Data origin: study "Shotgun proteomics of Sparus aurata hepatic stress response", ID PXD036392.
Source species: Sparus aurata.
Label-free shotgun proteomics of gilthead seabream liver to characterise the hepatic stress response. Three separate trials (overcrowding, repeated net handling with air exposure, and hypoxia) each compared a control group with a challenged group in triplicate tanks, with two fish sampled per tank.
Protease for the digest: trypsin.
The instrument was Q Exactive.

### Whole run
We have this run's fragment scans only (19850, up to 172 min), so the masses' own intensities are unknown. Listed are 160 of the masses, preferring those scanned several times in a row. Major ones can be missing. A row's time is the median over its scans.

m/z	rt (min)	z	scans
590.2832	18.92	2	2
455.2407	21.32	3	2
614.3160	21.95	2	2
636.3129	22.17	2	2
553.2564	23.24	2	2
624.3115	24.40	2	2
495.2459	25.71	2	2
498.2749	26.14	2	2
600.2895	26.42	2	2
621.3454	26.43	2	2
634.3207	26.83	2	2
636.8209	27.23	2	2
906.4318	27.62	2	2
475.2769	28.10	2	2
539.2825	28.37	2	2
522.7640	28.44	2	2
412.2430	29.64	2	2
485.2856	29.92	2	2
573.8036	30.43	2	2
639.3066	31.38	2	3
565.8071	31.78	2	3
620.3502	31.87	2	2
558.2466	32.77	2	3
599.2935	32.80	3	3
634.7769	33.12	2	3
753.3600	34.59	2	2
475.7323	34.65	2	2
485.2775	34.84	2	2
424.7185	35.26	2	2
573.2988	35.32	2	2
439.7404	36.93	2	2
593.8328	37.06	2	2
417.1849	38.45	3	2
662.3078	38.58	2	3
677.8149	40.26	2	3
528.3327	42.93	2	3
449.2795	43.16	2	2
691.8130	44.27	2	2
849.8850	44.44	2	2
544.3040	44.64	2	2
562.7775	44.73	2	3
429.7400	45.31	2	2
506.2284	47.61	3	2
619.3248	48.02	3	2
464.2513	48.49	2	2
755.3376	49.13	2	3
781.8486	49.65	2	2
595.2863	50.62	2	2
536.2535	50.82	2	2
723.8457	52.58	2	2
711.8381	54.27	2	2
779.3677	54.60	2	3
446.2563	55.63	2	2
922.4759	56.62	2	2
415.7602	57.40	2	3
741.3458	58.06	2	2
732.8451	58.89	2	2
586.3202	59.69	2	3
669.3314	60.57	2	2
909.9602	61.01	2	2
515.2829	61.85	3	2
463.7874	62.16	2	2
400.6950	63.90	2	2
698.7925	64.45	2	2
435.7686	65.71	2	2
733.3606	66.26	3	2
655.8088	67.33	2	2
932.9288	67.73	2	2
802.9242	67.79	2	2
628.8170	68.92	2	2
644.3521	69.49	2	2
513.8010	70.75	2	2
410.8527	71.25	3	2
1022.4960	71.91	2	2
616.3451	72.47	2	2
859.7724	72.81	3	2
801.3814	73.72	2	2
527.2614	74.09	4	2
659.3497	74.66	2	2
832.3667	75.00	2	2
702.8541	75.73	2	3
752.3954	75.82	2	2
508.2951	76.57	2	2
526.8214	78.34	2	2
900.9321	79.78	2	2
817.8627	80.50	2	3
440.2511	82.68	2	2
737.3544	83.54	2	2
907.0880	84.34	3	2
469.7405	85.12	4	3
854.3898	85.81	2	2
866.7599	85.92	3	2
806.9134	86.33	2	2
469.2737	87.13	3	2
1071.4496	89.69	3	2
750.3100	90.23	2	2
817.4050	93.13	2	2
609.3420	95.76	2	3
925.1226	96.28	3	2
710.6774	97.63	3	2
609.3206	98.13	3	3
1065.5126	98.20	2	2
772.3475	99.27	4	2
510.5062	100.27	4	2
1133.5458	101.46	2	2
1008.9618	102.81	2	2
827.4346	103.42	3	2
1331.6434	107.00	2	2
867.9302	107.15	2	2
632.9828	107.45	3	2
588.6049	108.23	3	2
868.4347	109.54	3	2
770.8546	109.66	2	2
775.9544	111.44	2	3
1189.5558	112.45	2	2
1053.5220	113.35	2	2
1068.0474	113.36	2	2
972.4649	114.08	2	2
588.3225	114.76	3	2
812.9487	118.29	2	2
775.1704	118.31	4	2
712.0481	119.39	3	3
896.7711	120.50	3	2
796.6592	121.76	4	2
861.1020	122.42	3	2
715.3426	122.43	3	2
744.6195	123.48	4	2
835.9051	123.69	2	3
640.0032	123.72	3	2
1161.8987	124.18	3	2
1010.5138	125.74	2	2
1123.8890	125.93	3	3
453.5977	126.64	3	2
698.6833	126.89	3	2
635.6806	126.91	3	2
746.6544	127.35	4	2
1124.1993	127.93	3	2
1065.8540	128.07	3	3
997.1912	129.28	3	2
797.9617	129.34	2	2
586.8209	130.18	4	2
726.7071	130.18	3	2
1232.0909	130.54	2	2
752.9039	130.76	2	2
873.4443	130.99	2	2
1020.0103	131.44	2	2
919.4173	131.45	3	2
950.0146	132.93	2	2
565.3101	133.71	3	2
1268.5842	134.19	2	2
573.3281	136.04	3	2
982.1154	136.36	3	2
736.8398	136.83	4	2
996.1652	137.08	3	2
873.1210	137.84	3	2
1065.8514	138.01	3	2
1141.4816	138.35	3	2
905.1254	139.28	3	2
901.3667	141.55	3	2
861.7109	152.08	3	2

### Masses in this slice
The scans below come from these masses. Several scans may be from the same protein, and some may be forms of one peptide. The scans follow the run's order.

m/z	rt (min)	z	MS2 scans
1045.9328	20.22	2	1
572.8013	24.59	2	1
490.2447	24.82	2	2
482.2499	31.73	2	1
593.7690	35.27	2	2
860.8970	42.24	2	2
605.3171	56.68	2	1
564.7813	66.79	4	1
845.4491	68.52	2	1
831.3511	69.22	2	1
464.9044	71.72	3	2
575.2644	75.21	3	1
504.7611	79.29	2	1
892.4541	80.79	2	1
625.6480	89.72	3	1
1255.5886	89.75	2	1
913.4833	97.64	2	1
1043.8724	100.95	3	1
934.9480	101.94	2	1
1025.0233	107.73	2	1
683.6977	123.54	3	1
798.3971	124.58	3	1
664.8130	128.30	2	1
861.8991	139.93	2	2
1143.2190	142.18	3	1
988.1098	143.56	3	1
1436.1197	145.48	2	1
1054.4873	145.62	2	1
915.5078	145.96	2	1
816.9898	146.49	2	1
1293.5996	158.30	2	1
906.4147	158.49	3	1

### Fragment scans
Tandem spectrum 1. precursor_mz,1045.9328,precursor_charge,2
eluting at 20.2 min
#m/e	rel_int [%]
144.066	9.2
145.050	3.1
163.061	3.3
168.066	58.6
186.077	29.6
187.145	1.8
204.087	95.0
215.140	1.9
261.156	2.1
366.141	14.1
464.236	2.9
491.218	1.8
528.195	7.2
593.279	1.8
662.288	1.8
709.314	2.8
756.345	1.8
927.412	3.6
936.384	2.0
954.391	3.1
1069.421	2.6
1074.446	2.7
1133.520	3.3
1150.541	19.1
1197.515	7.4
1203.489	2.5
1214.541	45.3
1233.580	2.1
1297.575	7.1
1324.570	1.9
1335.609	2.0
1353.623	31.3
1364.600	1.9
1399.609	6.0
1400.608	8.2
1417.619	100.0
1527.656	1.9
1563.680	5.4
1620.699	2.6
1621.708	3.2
Ion assignments: 261.156 y2, 215.140 b2, 491.218 b4, 662.288 b6, 954.391 b8, 936.384 b8-H2O, 187.145 a2, 144.066 ox HexNAc fragment, 168.066 ox HexNAc-2H2O, 186.077 ox HexNAc-H2O, 204.087 ox HexNAc, 366.141 ox HexHexNAc, 528.195 ox Hex2HexNAc, 709.314 Y1 2+, 1214.541 Y0, 1417.619 Y1, 1563.680 Y1+Fuc, 1620.699 Y2, 1621.708 Y2 iso1
Sequence: LTEM(+15.99)GNYEN(+876.32)K, 90%
Source protein: Ependymin-2-like (LOC115590600, A0A671U347)

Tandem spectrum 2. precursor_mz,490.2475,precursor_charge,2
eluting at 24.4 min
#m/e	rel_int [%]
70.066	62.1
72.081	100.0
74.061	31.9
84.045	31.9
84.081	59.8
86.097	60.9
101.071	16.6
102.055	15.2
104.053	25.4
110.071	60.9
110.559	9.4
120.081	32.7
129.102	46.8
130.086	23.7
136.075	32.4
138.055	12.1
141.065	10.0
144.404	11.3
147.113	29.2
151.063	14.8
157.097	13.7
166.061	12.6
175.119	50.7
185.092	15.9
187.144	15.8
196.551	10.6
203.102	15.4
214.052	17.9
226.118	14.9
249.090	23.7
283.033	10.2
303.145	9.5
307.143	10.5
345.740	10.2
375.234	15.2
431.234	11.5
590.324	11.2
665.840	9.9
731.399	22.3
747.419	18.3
Ion assignments: 175.119 y1, 375.234 y3, 731.399 y6, 249.090 b2, 185.092 b2-CH4SO, 74.061 a1, 72.081 immonium V, 84.045 immonium E-H2O, 86.097 immonium L/I, 101.071 immonium Q, 102.055 immonium E, 104.053 immonium M
Sequence: TM(+15.99)VQESLR, 85%; or something unlisted, 15%
Source protein: Urocanate hydratase (UROC1, A0A671VXR9)

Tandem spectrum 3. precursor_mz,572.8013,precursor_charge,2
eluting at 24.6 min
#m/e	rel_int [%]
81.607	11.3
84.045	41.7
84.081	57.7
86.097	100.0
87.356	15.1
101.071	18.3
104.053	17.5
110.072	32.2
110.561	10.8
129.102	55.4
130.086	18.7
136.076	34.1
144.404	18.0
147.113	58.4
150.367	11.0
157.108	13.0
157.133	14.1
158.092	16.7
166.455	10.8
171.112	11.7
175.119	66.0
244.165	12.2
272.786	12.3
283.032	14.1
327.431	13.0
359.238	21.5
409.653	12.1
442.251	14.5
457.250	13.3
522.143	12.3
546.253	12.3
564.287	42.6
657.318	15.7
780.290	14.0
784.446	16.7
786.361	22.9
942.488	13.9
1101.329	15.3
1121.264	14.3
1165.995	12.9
Ion assignments: 175.119 y1, 359.238 y3, 657.318 b5, 786.361 b6, 157.108 y1-H2O, 158.092 y1-NH3, 564.287 p-NH3 2+, 84.045 immonium E-H2O, 86.097 immonium L/I
Sequence: RLEEEELAR, 90%
Source protein: GRB10 interacting GYF protein 2 (GIGYF2, A0A671Z0I3)

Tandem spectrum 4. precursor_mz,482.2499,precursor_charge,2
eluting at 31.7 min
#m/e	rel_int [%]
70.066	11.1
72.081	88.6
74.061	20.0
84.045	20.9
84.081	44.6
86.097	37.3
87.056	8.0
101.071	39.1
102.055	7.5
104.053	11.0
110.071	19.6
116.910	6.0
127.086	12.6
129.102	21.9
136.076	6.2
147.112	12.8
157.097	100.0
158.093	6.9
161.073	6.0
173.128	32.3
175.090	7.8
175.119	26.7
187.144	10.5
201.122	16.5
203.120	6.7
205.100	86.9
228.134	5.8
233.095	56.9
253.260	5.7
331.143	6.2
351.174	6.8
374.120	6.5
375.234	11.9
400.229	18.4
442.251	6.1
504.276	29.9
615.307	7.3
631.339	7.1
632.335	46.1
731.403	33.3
Relative to scan 2, the neutral mass is about 16.00 Da lighter. The peaks in common include scan 2's y1, y3 and y6. Shifted by that mass: scan 2's b2 to 233.095.
Ion assignments: 175.119 y1, 375.234 y3, 504.276 y4, 632.335 y5, 731.403 y6, 233.095 b2, 158.093 y1-NH3, 615.307 y5-NH3, 74.061 a1, 205.100 a2, 173.128 internal-SL-CO, 201.122 internal-SL, 228.134 internal-VQ, 72.081 immonium V, 84.045 immonium E-H2O, 86.097 immonium L/I, 101.071 immonium Q, 102.055 immonium E, 104.053 immonium M
Sequence: TMVQESLR, 99%
Source protein: Urocanate hydratase (UROC1, A0A671VXR9)

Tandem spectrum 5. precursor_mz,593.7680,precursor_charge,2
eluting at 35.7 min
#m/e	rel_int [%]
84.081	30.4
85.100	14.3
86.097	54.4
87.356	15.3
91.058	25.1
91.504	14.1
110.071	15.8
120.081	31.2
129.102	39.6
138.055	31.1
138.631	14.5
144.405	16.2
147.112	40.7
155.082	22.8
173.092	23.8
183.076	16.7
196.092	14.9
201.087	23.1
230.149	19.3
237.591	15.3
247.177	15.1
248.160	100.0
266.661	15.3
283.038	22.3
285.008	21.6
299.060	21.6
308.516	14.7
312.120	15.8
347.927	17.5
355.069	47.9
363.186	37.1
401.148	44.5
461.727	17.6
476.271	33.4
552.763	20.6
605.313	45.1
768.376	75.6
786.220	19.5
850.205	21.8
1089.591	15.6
Ion assignments: 147.112 y1, 248.160 y2, 363.186 y3, 476.271 y4, 605.313 y5, 768.376 y6, 201.087 b2, 129.102 y1-H2O, 230.149 y2-H2O, 183.076 b2-H2O, 401.148 b4-H2O, 173.092 a2, 84.081 immonium K-NH3, 86.097 immonium L/I
Sequence: EAAM(+15.99)YEIDTK, 99%
Source protein: Ependymin-2-like (LOC115590600, A0A671U347)

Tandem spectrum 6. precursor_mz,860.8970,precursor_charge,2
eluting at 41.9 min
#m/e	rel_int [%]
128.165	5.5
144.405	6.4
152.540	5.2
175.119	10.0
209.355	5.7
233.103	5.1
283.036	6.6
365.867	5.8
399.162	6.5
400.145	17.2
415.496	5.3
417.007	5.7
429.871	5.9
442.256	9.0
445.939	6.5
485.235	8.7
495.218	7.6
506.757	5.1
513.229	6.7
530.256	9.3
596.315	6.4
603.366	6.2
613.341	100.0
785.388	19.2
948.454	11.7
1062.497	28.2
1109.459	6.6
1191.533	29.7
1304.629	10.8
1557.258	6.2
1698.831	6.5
Ion assignments: 175.119 y1, 613.341 y5, 785.388 y7, 948.454 y8, 1062.497 y9, 1191.533 y10, 1304.629 y11, 530.256 b6, 596.315 y5-NH3, 399.162 b5-H2O, 400.145 b5-NH3, 513.229 b6-NH3
Sequence: TGSGNIENYGDPNQVR, 90%
Source protein: Alpha-amylase (LOC115571918, A0A671YDE8)

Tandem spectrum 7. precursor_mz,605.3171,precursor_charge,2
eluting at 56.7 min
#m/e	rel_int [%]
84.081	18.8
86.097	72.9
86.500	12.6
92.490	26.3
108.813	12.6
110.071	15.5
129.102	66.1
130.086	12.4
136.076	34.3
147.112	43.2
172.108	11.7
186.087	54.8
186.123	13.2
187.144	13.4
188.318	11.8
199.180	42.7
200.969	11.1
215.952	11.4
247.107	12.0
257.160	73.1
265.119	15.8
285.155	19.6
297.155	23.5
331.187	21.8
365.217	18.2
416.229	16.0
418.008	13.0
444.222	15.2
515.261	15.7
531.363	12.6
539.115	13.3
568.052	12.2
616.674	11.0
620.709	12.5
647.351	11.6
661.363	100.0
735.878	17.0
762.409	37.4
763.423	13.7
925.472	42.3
Ion assignments: 147.112 y1, 365.217 y3, 661.363 y7, 331.187 y7 2+, 762.409 y8, 925.472 y9, 186.087 b3, 285.155 b4, 129.102 y1-H2O, 130.086 y1-NH3, 257.160 a4, 297.155 internal-PGAA, 444.222 internal-PGAAF, 515.261 internal-PGAAFA, 84.081 immonium K-NH3, 136.076 immonium Y
Sequence: AGGVYTPGAAFAK, 99%
Source protein: Saccharopine dehydrogenase-like oxidoreductase (SCCPDH, A0A671UW85)

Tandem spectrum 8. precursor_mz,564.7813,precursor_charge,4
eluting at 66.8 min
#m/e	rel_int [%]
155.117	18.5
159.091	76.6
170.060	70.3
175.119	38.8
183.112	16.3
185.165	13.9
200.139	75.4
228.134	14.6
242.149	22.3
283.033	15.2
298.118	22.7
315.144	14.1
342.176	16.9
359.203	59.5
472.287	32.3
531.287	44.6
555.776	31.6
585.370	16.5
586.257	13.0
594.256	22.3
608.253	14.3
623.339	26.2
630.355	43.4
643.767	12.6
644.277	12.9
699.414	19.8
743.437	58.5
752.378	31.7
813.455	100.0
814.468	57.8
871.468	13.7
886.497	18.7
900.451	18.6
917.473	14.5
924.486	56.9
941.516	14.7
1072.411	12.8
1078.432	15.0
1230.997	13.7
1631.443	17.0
Ion assignments: 175.119 y1, 531.287 y5, 630.355 y6, 743.437 y7, 814.468 y8, 228.134 b2, 644.277 b12-H2O 2+, 200.139 a2, 242.149 internal-AGI
Sequence: NIDDGTADRPYSHALVAGIDR, 90%
Source protein: 60S ribosomal protein L27 (RPL27, A0A671X2M2)
Probable second peptide in the scan: WQNNLLPSR (2+), giving 315.144 b2, 359.203 y3, 472.287 y4, 585.370 y5, 699.414 y6, 813.455 y7, 941.516 y8

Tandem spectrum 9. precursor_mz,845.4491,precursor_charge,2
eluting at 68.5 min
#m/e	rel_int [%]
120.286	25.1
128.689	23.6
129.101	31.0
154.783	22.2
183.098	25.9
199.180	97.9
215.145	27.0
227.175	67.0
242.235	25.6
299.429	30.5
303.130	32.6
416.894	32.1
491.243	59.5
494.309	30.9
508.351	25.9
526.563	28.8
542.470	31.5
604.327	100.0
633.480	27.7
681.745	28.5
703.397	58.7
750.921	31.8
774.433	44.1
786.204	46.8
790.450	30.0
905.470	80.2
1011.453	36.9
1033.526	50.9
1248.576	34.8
Ion assignments: 491.243 y4, 604.327 y5, 703.397 y6, 774.433 y7, 905.470 y8, 1033.526 y9, 227.175 b2, 129.101 y1-H2O, 199.180 a2, 303.130 internal-SSQ
Sequence: ILSSQQQMAVLDQTK, 99%
Source protein: Talin 1 (TLN1, A0A671YDV1)

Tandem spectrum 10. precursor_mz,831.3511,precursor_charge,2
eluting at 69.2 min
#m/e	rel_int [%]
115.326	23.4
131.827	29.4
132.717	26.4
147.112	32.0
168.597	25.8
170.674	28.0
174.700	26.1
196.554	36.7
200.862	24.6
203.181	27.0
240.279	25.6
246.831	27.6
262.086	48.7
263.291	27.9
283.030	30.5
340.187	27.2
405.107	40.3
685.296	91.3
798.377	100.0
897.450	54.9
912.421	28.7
Ion assignments: 147.112 y1, 685.296 y5, 798.377 y6, 897.450 y7, 405.107 b3, 262.086 a2
Sequence: C(+57.02)EDSC(+57.02)LVLSYQC(+57.02)K, 90%
Source protein: Zgc:136439 (zgc:136439, A0A671V241)

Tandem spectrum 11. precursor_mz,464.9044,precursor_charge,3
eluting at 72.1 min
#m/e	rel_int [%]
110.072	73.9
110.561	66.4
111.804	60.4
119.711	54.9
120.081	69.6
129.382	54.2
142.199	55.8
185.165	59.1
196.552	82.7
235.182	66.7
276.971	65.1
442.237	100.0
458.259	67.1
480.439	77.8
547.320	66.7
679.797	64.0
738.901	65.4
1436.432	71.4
Ion assignments: 120.081 immonium F
Sequence: SLTLPQENFGSLS, 60%; or something unlisted, 40%
Source protein: Cell death inducing DFFA like effector c (CIDEC, A0A671VQN3), if the peptide is right

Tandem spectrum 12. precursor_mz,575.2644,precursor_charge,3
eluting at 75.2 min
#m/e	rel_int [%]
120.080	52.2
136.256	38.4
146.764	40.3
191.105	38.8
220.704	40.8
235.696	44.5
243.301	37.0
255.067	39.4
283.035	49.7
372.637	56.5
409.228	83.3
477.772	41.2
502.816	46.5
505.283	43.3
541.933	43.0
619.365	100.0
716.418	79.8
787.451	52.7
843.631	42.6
Ion assignments: 409.228 y3, 619.365 y5, 716.418 y6, 787.451 y7, 505.283 y4-NH3, 120.080 immonium F
Sequence: SDDFMEPDAPPLPHR, 90%
Source protein: Hematopoietic cell-specific Lyn substrate 1 (hcls1, A0A671W328)

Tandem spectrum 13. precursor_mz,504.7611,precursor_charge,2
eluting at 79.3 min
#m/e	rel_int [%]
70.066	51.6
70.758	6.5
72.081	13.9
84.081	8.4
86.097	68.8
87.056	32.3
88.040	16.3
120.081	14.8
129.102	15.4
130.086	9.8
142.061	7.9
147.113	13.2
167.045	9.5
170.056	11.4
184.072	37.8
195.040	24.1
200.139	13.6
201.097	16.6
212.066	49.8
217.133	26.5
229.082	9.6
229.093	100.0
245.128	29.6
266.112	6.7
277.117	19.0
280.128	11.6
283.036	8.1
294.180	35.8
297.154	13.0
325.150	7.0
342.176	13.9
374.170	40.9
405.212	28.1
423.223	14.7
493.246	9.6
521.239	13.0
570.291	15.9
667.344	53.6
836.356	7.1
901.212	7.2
Ion assignments: 147.113 y1, 294.180 y2, 423.223 y3, 570.291 y4, 667.344 y5, 229.093 b2, 342.176 b3, 129.102 y1-H2O, 130.086 y1-NH3, 405.212 y3-H2O, 212.066 b2-NH3, 325.150 b3-NH3, 87.056 a1, 201.097 a2, 217.133 internal-PF-CO, 245.128 internal-PF, 277.117 internal-FE, 374.170 internal-PFE, 521.239 internal-PFEF, 70.066 immonium P, 84.081 immonium K-NH3, 86.097 immonium L/I, 120.081 immonium F
Sequence: NNIPFEFK, 99%
Source protein: glutathione transferase (gstt1b, A0A671UWT7)

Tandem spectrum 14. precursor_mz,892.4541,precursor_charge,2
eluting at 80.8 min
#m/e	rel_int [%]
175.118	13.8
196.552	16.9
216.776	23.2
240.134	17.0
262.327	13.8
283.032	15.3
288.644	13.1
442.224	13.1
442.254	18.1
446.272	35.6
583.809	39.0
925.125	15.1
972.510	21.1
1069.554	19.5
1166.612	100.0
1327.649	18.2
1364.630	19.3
Ion assignments: 175.118 y1, 446.272 y4, 972.510 y10, 1069.554 y11, 1166.612 y12, 583.809 y12 2+, 240.134 b3-H2O
Sequence: IGSVTC(+57.02)PPGSPLGDGLTR, 90%
Source protein: FGGY carbohydrate kinase domain-containing protein (FGGY, A0A671W453)

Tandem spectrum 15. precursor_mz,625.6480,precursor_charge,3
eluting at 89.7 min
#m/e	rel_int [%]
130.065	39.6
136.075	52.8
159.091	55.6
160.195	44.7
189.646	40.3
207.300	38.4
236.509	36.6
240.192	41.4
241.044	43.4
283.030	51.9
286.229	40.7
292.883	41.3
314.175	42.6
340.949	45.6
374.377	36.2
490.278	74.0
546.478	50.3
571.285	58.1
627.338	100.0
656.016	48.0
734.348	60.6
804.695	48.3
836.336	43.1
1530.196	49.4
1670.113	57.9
Ion assignments: 490.278 y4, 627.338 y5, 314.175 y5 2+, 571.285 b5, 734.348 b6, 136.075 immonium Y, 159.091 immonium W
Sequence: ARVDEYLSWQHMAIR, 90%
Source protein: glutathione transferase (gstt1b, A0A671UWT7)

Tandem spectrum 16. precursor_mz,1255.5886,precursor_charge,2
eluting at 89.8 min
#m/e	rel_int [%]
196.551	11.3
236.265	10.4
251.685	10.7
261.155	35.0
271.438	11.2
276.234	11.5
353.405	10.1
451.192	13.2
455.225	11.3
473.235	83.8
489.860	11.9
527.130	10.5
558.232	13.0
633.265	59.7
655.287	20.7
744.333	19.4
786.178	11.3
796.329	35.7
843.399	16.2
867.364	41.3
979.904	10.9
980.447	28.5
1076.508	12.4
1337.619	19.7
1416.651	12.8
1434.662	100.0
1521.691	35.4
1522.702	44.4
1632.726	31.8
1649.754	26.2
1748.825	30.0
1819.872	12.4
Ion assignments: 261.155 y3, 473.235 y5, 633.265 y6, 796.329 y7, 867.364 y8, 980.447 y9, 1337.619 y14, 1434.662 y15, 1521.691 y16, 1649.754 y17, 1748.825 y18, 1819.872 y19, 1076.508 b11, 455.225 y5-H2O, 1416.651 y15-H2O, 1632.726 y17-NH3, 744.333 b8-H2O, 843.399 b9-H2O, 1522.702 y16 iso1
Sequence: SVSGC(+57.02)SLAVQSPGGSGVLAYC(+57.02)PDGGK, 90%
Source protein: Aldehyde dehydrogenase 16 family, member A1 (aldh16a1, A0A671X9Q7)

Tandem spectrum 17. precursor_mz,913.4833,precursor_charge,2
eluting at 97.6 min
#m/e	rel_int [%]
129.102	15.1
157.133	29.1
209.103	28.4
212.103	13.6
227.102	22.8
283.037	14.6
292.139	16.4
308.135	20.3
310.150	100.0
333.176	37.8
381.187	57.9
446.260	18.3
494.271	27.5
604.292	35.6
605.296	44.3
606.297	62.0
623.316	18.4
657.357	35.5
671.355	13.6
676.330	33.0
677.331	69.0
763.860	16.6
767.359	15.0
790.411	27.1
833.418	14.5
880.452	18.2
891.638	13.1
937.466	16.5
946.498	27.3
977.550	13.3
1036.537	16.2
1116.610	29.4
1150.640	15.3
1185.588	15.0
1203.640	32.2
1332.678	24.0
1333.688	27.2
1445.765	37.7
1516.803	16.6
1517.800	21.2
Ion assignments: 333.176 y3, 446.260 y4, 606.297 y5, 677.331 y6, 790.411 y7, 946.498 y9, 1116.610 y11, 1203.640 y12, 1332.678 y13, 1445.765 y14, 1516.803 y15, 310.150 b3, 381.187 b4, 494.271 b5, 623.316 b6, 767.359 b8, 880.452 b9, 937.466 b10, 1036.537 b11, 129.102 y1-H2O, 292.139 b3-H2O, 605.296 b6-H2O, 209.103 internal-AH, 1333.688 y13 iso1, 1517.800 y15 iso1
Sequence: TAHALESGLGVIAC(+57.02)IGEK, 90%
Source protein: Triosephosphate isomerase (TPI1, A0A671Y7U2)

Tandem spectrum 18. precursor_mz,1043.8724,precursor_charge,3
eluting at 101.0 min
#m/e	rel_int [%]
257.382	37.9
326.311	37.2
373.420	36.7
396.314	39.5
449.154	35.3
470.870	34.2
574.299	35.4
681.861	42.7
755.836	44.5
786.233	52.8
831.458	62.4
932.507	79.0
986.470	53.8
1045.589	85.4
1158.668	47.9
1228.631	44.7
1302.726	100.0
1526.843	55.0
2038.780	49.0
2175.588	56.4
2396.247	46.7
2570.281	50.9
Ion assignments: 831.458 y7, 932.507 y8, 1045.589 y9, 1158.668 y10, 1302.726 y12, 986.470 b20 2+, 1526.843 y14-NH3
Sequence: KGTNAESGQLDTAGQQQLGSILTSQQEVLK, 60%; or something unlisted, 40%
Source protein: Lectin, mannose-binding, 1 (LMAN1, A0A671VHL7), if the peptide is right

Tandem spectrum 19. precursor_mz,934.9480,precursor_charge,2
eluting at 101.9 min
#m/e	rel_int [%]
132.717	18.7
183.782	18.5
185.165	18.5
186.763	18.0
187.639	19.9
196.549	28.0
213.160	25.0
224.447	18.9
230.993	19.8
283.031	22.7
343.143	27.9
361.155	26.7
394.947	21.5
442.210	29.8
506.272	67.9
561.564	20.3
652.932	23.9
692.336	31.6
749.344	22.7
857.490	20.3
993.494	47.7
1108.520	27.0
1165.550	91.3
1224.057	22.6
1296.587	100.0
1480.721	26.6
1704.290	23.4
Ion assignments: 506.272 y4, 692.336 y6, 993.494 y9, 1108.520 y10, 1165.550 y11, 1296.587 y12, 213.160 b2, 442.210 b4-H2O, 185.165 a2, 343.143 internal-LC(+57.02)S-H2O, 361.155 internal-LC(+57.02)S
Sequence: VLC(+57.02)SIMGDTSLGEPYAR, 90%
Source protein: Serine protease 59, putative (prss59, A0A671XAI2)

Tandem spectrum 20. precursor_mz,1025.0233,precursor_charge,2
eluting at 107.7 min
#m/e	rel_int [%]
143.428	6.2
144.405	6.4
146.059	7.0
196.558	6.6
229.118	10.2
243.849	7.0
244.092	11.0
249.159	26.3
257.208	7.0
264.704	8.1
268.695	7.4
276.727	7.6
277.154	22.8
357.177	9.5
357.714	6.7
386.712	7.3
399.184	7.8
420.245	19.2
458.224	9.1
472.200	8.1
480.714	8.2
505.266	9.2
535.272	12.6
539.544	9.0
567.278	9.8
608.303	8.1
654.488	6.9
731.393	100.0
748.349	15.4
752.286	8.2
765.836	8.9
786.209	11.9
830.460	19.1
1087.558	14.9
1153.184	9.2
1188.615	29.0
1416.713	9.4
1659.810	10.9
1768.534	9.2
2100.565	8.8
Ion assignments: 420.245 y4, 535.272 y5, 731.393 y7, 830.460 y8, 1087.558 y10, 1188.615 y11, 1416.713 y13, 1659.810 y15, 277.154 b2, 505.266 b4, 748.349 b6, 249.159 a2, 229.118 internal-LD, 244.092 internal-DQ, 357.177 internal-LDQ, 399.184 internal-PVDS, 458.224 internal-QDLT, 472.200 internal-LDQD
Sequence: LYLDQDLTQEVPVDSSVK, 99%
Source protein: Isoleucine--tRNA ligase, cytoplasmic (IARS1, A0A671U5C9)

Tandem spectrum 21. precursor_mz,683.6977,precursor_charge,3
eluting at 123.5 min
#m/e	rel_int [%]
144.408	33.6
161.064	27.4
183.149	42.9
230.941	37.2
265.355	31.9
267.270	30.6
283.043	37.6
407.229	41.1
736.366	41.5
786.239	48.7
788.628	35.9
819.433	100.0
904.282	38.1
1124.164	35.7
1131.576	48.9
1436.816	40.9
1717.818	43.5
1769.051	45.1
Ion assignments: 407.229 y3, 819.433 y8, 736.366 b7, 1131.576 b11
Sequence: IAAFFGEPIQGVGGAVQYPK, 60%; or something unlisted, 40%
Source protein: Alanine--glyoxylate aminotransferase 2, mitochondrial (AGXT2, A0A671W0F8), if the peptide is right

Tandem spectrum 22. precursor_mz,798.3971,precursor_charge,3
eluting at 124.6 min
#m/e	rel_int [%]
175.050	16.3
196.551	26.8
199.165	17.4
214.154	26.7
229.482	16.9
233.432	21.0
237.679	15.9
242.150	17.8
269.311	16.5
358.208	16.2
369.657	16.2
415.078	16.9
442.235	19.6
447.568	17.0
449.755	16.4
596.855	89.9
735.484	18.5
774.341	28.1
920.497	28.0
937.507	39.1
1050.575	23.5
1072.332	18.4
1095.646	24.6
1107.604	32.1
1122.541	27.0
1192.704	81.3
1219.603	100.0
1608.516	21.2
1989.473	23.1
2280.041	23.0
Ion assignments: 920.497 y8, 1122.541 y10, 1219.603 y11, 774.341 b7
Sequence: IIC(+57.02)DNTGITSVPSDAFNVISNR, 60%; or something unlisted, 40%
Source protein: Myeloid-specific peroxidase (mpx, A0A671YI18), if the peptide is right

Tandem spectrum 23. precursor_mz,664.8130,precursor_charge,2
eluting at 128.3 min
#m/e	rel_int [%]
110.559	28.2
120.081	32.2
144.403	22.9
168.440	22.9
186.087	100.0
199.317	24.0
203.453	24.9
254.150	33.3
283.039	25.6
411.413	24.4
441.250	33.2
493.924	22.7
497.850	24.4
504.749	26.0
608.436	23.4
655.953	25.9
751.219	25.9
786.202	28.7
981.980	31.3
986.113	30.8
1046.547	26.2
Ion assignments: 441.250 y3, 186.087 b2, 120.081 immonium F
Sequence: ANLEEMAEFFK, 60%; or something unlisted, 40%
Source protein: EWS RNA-binding protein 1b (ewsr1b, A0A671V4D0), if the peptide is right

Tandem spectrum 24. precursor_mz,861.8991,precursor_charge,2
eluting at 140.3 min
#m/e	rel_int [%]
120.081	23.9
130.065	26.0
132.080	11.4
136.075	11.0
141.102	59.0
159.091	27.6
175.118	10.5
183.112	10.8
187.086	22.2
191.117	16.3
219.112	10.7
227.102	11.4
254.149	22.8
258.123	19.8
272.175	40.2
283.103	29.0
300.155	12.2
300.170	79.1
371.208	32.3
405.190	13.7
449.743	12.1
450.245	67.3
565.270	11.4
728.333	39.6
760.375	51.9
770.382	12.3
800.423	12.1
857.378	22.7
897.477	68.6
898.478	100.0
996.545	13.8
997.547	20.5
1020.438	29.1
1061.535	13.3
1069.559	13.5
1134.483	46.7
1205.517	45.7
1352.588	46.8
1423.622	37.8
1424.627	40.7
Ion assignments: 175.118 y1, 450.245 y4, 565.270 y5, 728.333 y6, 857.378 y7, 1020.438 y8, 1134.483 y9, 1205.517 y10, 1352.588 y11, 1423.622 y12, 300.170 b2, 371.208 b3, 272.175 a2, 191.117 internal-AF-CO, 219.112 internal-AF, 258.123 internal-WA, 405.190 internal-WAF, 120.081 immonium F, 136.075 immonium Y, 159.091 immonium W, 1424.627 y12 iso1
Sequence: LWAFANYEYDAFGR, 99%
Source protein: Ependymin-2-like (LOC115590600, A0A671U347)

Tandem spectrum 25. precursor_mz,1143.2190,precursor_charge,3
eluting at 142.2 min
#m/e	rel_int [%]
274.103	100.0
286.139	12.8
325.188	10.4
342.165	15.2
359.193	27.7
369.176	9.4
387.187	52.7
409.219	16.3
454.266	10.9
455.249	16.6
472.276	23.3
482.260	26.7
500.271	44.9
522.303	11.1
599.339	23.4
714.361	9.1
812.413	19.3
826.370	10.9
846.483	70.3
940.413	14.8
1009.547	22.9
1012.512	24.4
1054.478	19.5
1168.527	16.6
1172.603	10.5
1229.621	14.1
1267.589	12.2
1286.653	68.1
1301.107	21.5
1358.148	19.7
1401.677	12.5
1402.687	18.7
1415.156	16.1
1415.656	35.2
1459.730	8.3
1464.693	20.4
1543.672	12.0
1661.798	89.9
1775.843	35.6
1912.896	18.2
Ion assignments: 409.219 y3, 522.303 y4, 846.483 y7, 1009.547 y8, 1172.603 y9, 1229.621 y10, 1286.653 y11, 1401.677 y12, 1661.798 y14, 1775.843 y15, 1912.896 y16, 1301.107 y23 2+, 1415.156 y25 2+, 1464.693 y26 2+, 274.103 b3, 387.187 b4, 500.271 b5, 599.339 b6, 714.361 b7, 369.176 b4-H2O, 482.260 b5-H2O, 359.193 a4, 472.276 a5, 286.139 internal-GDL, 325.188 internal-PVQ, 1402.687 y12 iso1, 1415.656 y25 2+ iso1
Sequence: TGDLLVDLGSDQTSLHNPYN(+0.98)GGYYPVQLSFR, 99%
Source protein: Urocanate hydratase (UROC1, A0A671VXR9)

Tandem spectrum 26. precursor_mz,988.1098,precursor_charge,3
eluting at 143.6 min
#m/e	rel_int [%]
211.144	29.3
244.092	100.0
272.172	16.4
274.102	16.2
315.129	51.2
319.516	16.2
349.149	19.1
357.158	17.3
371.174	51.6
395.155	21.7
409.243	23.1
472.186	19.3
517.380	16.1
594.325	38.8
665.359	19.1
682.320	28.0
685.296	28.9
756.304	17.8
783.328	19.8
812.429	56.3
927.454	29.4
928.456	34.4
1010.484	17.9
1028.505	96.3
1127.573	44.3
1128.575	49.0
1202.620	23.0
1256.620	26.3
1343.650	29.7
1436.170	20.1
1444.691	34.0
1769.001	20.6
Ion assignments: 409.243 y3, 594.325 y5, 665.359 y6, 812.429 y7, 927.454 y8, 1028.505 y9, 1127.573 y10, 1256.620 y11, 1343.650 y12, 1444.691 y13, 244.092 b2, 315.129 b3, 685.296 b6, 1010.484 y9-H2O, 395.155 b4-NH3, 211.144 internal-PI, 274.102 internal-DAS, 349.149 internal-GQY, 357.158 internal-C(+57.02)PV, 371.174 internal-PIC(+57.02), 472.186 internal-C(+57.02)PVD, 682.320 internal-PIC(+57.02)PVD, 928.456 y8 iso1, 1128.575 y10 iso1
Sequence: DQAPIC(+57.02)PVDASGC(+57.02)FTSEVTDFAGQYVK, 99%
Source protein: Isoleucine--tRNA ligase, cytoplasmic (IARS1, A0A671U5C9)

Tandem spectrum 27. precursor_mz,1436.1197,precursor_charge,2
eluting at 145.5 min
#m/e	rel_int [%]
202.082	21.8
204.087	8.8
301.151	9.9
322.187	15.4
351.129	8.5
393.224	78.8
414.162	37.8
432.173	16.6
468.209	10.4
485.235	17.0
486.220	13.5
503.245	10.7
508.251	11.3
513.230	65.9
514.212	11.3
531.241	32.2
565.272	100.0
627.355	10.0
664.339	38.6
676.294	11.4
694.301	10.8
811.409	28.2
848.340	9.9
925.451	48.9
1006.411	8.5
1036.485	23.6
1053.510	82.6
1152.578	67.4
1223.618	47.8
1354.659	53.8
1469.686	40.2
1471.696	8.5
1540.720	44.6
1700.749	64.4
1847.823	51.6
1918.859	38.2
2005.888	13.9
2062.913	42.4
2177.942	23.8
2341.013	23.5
Ion assignments: 322.187 y2, 393.224 y3, 508.251 y4, 565.272 y5, 664.339 y6, 811.409 y7, 925.451 y8, 1053.510 y9, 1152.578 y10, 1223.618 y11, 1354.659 y12, 1469.686 y13, 1540.720 y14, 1700.749 y15, 1847.823 y16, 1918.859 y17, 2005.888 y18, 2062.913 y19, 2177.942 y20, 2341.013 y21, 432.173 b4, 531.241 b5, 694.301 b6, 1036.485 y9-NH3, 414.162 b4-H2O, 513.230 b5-H2O, 514.212 b5-NH3, 676.294 b6-H2O, 848.340 b8-H2O, 1006.411 b10-H2O, 503.245 a5, 202.082 internal-SN, 301.151 internal-SNV
Sequence: ETSNVYDGSAFC(+57.02)ADMAVQNFVGDAFR, 99%
Source protein: Urocanate hydratase (UROC1, A0A671VXR9)

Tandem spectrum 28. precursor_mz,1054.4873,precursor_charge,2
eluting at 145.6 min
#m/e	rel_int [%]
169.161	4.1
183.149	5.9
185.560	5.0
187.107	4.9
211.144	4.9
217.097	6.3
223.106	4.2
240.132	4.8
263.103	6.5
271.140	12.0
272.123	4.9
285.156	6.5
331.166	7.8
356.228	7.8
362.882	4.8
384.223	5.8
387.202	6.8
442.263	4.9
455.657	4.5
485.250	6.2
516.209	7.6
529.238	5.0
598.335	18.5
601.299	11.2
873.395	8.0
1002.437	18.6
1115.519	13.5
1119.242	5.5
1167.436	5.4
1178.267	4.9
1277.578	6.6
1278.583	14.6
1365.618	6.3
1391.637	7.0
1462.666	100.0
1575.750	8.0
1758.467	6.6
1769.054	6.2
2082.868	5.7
Ion assignments: 485.250 y3, 598.335 y4, 873.395 y6, 1002.437 y7, 1115.519 y8, 1278.583 y9, 1365.618 y10, 1462.666 y11, 1575.750 y12, 263.103 b2, 516.209 b5-NH3, 183.149 internal-LP-CO, 211.144 internal-LP, 271.140 internal-VGN, 272.123 internal-DVG, 285.156 internal-GNL, 384.223 internal-VGNL
Sequence: FDVGNLPSYIEC(+57.02)DLYFR, 90%
Source protein: Zgc:136439 (zgc:136439, A0A671V241)

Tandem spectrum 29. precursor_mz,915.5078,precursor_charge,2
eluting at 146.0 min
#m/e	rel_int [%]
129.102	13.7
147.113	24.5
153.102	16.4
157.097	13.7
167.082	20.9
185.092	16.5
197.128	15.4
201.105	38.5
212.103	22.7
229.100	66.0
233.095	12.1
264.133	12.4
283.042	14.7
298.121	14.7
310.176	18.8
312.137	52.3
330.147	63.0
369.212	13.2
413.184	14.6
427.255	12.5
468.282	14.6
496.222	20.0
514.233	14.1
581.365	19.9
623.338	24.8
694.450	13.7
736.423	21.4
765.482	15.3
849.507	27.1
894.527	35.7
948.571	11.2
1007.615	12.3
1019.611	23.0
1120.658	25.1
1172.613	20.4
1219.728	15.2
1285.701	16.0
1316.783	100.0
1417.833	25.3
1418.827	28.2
Ion assignments: -
Sequence: unidentified

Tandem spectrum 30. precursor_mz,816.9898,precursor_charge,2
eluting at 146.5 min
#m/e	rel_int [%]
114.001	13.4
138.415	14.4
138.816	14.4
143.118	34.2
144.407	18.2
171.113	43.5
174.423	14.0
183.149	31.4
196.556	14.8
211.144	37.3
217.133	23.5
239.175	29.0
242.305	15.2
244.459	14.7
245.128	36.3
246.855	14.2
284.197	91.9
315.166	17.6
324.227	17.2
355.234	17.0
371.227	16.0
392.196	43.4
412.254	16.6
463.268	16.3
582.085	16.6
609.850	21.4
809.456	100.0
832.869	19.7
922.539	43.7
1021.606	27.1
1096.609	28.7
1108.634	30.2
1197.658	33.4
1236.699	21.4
Ion assignments: 809.456 y7, 922.539 y8, 1021.606 y9, 1108.634 y10, 1236.699 y11, 171.113 b2, 284.197 b3, 609.850 y11-H2O 2+, 143.118 a2, 183.149 internal-LP-CO, 211.144 internal-LP, 217.133 internal-PF-CO, 245.128 internal-PF, 315.166 internal-QSV, 355.234 internal-IIQ, 392.196 internal-PFF
Sequence: GIIIQSVLPFFVATK, 99%
Source protein: Hydroxysteroid (17-beta) dehydrogenase 12b (hsd17b12b, A0A671Y4W9)

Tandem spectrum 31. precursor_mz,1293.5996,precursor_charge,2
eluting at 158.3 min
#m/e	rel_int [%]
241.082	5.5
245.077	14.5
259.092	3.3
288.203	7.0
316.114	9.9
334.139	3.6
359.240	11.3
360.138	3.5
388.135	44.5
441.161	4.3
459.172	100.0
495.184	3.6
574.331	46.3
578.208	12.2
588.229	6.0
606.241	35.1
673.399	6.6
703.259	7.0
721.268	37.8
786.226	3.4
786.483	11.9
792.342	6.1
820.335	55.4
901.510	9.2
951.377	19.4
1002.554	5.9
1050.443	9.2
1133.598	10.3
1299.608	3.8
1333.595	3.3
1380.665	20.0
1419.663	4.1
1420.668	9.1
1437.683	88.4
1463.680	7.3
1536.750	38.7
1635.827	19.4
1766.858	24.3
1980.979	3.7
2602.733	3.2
Ion assignments: 288.203 y2, 359.240 y3, 574.331 y5, 673.399 y6, 786.483 y7, 901.510 y8, 1002.554 y9, 1133.598 y10, 1380.665 y12, 1437.683 y13, 1536.750 y14, 1635.827 y15, 1766.858 y16, 259.092 b2, 388.135 b3, 459.172 b4, 606.241 b5, 721.268 b6, 820.335 b7, 951.377 b8, 1050.443 b9, 1419.663 y13-H2O, 1420.668 y13-NH3, 241.082 b2-H2O, 441.161 b4-H2O, 588.229 b5-H2O, 703.259 b6-H2O, 360.138 a3, 792.342 a7, 245.077 internal-DE, 316.114 internal-DEA, 334.139 internal-AFD
Sequence: (+42.01)-TDEAFDVMVVGSC(+57.02)MTDLVSQALR, 99%
Source protein: Ribokinase (RBKS, A0A671TPA2)

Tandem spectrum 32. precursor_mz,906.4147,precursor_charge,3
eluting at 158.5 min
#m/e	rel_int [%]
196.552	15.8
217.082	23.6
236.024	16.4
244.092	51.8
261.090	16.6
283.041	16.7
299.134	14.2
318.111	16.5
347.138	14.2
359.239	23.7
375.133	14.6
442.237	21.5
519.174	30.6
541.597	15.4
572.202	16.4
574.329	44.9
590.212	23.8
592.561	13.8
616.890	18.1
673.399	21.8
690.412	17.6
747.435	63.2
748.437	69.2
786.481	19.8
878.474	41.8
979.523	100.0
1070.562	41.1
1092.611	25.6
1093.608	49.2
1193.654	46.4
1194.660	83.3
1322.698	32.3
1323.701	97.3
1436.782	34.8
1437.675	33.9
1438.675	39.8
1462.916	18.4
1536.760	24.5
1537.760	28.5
Relative to scan 31, the neutral mass is about 131.04 Da heavier. The peaks in common include scan 31's y3, y5, y6, y7, y13 and y14. Shifted by that mass: scan 31's b3 to 519.174 (b4 here), b4 to 590.212 (b5 here).
Ion assignments: 359.239 y3, 574.329 y5, 673.399 y6, 786.481 y7, 1437.675 y13, 1536.760 y14, 519.174 b4, 590.212 b5, 572.202 b5-H2O, 1438.675 y13 iso1, 1537.760 y14 iso1
Sequence: (+42.01)-MTDEAFDVMVVGSC(+57.02)MTDLVSQALR, 90%
Source protein: Ribokinase (RBKS, A0A671TPA2)
Probable second peptide in the scan: GGEMIETLTMGSTTLIR (2+), giving 244.092 b3, 375.133 b4, 690.412 y6, 747.435 y7, 878.474 y8, 979.523 y9, 1092.611 y10, 1193.654 y11, 1322.698 y12

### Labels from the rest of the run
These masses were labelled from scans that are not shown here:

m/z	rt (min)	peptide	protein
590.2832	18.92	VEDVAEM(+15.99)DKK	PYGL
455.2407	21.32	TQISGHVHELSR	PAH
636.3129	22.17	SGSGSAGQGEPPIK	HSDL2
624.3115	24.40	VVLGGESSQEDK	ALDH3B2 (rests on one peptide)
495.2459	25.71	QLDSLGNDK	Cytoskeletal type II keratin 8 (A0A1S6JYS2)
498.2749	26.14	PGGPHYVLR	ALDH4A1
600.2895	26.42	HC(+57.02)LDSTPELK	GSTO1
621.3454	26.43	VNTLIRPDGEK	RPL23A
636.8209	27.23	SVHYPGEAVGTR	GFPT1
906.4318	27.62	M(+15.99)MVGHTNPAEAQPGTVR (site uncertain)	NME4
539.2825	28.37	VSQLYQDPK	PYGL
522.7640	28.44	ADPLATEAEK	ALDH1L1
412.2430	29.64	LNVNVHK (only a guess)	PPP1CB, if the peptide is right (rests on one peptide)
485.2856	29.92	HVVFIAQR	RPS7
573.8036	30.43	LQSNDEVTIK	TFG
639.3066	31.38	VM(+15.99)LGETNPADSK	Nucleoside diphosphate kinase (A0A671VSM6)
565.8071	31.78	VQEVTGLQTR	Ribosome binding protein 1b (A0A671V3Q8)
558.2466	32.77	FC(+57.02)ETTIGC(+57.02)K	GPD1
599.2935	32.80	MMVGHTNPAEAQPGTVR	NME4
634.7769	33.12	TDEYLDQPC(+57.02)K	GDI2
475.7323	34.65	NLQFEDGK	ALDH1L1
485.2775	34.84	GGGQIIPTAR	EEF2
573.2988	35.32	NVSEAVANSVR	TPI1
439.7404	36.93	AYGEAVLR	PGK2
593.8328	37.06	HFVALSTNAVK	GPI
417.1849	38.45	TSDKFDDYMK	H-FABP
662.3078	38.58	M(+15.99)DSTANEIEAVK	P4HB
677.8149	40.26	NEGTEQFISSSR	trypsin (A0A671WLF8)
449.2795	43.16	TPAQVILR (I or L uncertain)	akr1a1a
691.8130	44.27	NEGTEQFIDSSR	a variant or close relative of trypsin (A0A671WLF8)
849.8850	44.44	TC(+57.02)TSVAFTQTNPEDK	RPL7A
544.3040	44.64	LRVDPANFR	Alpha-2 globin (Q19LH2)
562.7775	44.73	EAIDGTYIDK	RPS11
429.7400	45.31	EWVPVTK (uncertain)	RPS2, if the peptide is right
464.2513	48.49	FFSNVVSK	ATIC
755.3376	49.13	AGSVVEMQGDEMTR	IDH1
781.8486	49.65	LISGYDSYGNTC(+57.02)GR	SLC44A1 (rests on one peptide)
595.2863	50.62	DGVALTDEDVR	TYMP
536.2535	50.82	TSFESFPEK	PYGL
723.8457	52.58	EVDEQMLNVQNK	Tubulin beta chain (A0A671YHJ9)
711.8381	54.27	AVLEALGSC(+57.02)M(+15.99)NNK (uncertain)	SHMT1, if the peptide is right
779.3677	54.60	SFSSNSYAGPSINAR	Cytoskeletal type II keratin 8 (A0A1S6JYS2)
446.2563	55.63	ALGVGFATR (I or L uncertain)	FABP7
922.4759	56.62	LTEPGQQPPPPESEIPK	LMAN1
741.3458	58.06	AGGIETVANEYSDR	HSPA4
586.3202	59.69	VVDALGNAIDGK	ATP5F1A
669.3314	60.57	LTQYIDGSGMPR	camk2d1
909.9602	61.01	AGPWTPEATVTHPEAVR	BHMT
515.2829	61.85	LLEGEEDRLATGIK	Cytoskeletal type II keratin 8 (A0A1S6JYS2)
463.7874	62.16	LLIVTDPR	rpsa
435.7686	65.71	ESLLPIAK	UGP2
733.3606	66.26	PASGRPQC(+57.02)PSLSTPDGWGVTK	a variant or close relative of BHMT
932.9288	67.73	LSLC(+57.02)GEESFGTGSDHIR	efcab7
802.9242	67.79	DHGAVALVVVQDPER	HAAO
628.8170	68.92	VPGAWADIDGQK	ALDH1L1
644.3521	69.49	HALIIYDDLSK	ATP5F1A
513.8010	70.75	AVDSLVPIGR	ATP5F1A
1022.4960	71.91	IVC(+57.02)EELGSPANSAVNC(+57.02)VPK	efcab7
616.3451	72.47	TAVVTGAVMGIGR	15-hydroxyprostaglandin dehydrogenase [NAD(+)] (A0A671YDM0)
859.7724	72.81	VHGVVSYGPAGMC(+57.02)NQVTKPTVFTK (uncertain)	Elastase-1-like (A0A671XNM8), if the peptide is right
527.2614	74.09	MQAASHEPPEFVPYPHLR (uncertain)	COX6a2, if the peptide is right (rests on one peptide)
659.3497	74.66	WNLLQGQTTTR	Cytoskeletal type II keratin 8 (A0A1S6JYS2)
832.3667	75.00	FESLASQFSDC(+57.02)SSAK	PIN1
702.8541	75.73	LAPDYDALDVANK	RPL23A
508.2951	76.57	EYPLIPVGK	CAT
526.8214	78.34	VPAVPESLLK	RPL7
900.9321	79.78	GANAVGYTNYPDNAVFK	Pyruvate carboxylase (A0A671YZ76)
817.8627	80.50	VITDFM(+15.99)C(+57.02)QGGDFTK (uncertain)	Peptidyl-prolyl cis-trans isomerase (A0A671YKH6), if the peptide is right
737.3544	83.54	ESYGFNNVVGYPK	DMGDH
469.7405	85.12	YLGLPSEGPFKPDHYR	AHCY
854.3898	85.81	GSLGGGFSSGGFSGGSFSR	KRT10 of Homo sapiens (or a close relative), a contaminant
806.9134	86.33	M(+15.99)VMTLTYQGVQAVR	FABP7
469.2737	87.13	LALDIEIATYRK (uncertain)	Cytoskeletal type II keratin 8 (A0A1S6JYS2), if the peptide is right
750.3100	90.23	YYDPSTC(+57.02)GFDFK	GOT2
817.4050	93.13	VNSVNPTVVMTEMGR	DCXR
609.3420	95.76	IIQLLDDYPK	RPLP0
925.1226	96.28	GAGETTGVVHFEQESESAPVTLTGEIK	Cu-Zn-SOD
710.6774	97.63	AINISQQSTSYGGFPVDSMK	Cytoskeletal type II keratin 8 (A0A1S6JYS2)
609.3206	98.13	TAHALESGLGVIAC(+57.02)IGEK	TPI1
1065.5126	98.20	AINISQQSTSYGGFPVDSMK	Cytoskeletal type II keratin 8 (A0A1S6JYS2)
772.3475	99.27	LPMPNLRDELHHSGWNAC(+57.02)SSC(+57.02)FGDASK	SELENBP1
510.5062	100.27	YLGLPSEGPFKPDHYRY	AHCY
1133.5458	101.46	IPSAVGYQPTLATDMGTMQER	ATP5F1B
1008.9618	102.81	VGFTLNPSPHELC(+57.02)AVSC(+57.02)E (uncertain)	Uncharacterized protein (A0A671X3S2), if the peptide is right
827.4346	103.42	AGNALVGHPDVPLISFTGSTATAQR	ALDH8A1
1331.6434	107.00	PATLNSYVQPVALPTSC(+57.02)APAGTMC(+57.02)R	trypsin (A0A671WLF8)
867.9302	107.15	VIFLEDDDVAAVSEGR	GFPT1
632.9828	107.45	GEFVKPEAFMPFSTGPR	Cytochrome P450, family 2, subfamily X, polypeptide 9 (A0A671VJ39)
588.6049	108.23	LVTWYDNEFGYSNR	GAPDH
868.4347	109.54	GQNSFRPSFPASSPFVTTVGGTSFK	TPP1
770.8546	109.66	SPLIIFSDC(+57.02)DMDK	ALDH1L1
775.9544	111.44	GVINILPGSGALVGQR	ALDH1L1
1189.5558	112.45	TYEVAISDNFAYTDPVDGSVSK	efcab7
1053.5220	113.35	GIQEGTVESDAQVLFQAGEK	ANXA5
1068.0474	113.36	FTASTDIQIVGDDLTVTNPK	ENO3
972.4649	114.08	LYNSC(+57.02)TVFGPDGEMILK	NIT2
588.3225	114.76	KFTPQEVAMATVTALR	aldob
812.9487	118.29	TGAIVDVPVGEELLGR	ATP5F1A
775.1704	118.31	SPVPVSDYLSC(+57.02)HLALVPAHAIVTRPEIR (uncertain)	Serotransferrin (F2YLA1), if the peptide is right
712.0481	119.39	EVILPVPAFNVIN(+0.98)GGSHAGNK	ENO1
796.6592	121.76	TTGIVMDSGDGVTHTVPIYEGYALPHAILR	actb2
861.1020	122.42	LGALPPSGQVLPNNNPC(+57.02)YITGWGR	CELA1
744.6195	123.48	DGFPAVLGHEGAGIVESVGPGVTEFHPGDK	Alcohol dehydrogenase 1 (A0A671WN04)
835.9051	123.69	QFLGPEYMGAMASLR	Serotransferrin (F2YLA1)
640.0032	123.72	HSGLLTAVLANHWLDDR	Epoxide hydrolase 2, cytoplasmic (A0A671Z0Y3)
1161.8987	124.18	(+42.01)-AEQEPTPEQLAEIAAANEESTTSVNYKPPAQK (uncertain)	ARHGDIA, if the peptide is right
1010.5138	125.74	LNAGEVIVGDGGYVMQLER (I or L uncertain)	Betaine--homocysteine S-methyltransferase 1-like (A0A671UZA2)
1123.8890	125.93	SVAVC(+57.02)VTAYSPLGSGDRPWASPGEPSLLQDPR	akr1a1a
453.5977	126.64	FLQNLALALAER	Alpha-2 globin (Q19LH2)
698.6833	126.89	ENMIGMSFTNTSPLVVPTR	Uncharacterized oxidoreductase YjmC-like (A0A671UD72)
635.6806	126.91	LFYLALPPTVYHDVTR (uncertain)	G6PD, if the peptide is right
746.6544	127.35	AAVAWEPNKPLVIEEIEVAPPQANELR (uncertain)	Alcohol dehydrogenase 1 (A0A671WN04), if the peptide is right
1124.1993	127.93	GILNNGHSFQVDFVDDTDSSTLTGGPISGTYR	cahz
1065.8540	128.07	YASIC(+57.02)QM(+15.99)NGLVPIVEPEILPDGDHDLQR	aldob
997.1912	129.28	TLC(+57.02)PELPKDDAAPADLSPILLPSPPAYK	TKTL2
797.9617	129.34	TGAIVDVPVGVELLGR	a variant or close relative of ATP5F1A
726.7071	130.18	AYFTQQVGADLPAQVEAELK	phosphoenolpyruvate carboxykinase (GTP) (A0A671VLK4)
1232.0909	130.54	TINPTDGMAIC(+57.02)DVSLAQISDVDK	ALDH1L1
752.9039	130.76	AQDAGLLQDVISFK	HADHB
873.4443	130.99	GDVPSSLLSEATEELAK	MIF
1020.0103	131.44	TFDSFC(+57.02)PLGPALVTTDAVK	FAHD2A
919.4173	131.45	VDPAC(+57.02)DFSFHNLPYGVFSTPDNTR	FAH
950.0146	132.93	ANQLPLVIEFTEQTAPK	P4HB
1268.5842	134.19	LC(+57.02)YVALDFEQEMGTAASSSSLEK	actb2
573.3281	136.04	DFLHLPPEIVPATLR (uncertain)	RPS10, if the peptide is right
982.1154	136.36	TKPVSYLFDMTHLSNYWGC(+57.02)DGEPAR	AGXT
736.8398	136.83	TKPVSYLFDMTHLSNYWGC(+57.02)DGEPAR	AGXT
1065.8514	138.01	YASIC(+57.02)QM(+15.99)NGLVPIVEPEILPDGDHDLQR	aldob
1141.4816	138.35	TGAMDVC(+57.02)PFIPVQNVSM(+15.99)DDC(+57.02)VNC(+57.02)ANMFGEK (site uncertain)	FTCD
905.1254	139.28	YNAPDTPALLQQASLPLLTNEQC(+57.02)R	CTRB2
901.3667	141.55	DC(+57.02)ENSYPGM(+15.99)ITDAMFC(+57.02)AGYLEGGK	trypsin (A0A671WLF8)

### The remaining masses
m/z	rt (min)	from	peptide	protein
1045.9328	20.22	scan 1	LTEM(+15.99)GNYEN(+876.32)K	Ependymin-2-like (A0A671U347)
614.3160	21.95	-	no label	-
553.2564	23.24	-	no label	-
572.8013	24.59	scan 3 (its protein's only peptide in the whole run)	RLEEEELAR	GIGYF2 (rests on one peptide)
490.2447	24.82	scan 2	TM(+15.99)VQESLR	UROC1
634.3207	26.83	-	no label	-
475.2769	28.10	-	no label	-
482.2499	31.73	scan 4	TMVQESLR	UROC1
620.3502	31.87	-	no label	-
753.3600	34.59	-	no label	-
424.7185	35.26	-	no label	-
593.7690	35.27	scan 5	EAAM(+15.99)YEIDTK	Ependymin-2-like (A0A671U347)
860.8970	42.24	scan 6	TGSGNIENYGDPNQVR	Alpha-amylase (A0A671YDE8)
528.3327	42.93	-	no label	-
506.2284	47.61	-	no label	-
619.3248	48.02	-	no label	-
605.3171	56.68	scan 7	AGGVYTPGAAFAK	SCCPDH
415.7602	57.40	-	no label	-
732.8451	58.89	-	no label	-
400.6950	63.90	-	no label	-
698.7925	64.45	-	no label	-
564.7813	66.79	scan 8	NIDDGTADRPYSHALVAGIDR	RPL27
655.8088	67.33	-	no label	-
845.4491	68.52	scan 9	ILSSQQQMAVLDQTK	TLN1
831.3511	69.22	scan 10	C(+57.02)EDSC(+57.02)LVLSYQC(+57.02)K	Zgc:136439 (A0A671V241)
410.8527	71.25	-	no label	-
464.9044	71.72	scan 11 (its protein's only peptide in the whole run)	SLTLPQENFGSLS (uncertain)	CIDEC, if the peptide is right (rests on one peptide)
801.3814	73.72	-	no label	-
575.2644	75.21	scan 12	SDDFMEPDAPPLPHR	hcls1
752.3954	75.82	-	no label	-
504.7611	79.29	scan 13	NNIPFEFK	gstt1b
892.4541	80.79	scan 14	IGSVTC(+57.02)PPGSPLGDGLTR	FGGY
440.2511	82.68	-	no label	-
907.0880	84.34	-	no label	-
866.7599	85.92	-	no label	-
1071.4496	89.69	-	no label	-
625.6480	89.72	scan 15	ARVDEYLSWQHMAIR	gstt1b
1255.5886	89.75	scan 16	SVSGC(+57.02)SLAVQSPGGSGVLAYC(+57.02)PDGGK	aldh16a1
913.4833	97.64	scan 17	TAHALESGLGVIAC(+57.02)IGEK	TPI1
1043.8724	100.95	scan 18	KGTNAESGQLDTAGQQQLGSILTSQQEVLK (uncertain)	LMAN1, if the peptide is right
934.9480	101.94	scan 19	VLC(+57.02)SIMGDTSLGEPYAR	prss59
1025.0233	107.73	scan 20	LYLDQDLTQEVPVDSSVK	IARS1
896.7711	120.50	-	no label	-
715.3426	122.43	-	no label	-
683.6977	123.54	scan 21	IAAFFGEPIQGVGGAVQYPK (uncertain)	AGXT2, if the peptide is right
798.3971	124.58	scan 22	IIC(+57.02)DNTGITSVPSDAFNVISNR (uncertain)	mpx, if the peptide is right
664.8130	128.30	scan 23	ANLEEMAEFFK (uncertain)	ewsr1b, if the peptide is right
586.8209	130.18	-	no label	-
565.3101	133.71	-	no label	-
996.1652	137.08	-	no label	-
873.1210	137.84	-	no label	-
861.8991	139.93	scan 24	LWAFANYEYDAFGR	Ependymin-2-like (A0A671U347)
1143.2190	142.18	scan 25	TGDLLVDLGSDQTSLHNPYN(+0.98)GGYYPVQLSFR	UROC1
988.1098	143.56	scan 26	DQAPIC(+57.02)PVDASGC(+57.02)FTSEVTDFAGQYVK	IARS1
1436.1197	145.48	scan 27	ETSNVYDGSAFC(+57.02)ADMAVQNFVGDAFR	UROC1
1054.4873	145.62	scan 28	FDVGNLPSYIEC(+57.02)DLYFR	Zgc:136439 (A0A671V241)
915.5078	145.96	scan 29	no label	-
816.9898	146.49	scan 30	GIIIQSVLPFFVATK	hsd17b12b
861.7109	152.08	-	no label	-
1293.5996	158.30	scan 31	(+42.01)-TDEAFDVMVVGSC(+57.02)MTDLVSQALR	RBKS
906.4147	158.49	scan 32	(+42.01)-MTDEAFDVMVVGSC(+57.02)MTDLVSQALR	RBKS

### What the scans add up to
- Scans 1, 5 and 24: 3 peptides of Ependymin-2-like (LOC115590600, A0A671U347). These scans cover residues 41-54, 58-67 and 79-88 of its 213 residues.
- Scans 2, 4, 25 and 27: 3 peptides of Urocanate hydratase (UROC1, A0A671VXR9). These scans cover residues 348-378, 393-400 and 572-597 of its 691 residues.
- Scans 10 and 28: 2 peptides of Zgc:136439 (zgc:136439, A0A671V241). These scans cover residues 145-157 and 247-263 of its 274 residues.
- Scans 13 and 15: 2 peptides of glutathione transferase (gstt1b, A0A671UWT7). These scans cover residues 24-31 and 93-107 of its 241 residues.
- Scans 20 and 26: 2 peptides of Isoleucine--tRNA ligase, cytoplasmic (IARS1, A0A671U5C9). These scans cover residues 371-397 and 1259-1276 of its 1294 residues.
- Scans 31 and 32: 2 peptides of Ribokinase (RBKS, A0A671TPA2). These scans cover residues 16-39 of its 327 residues.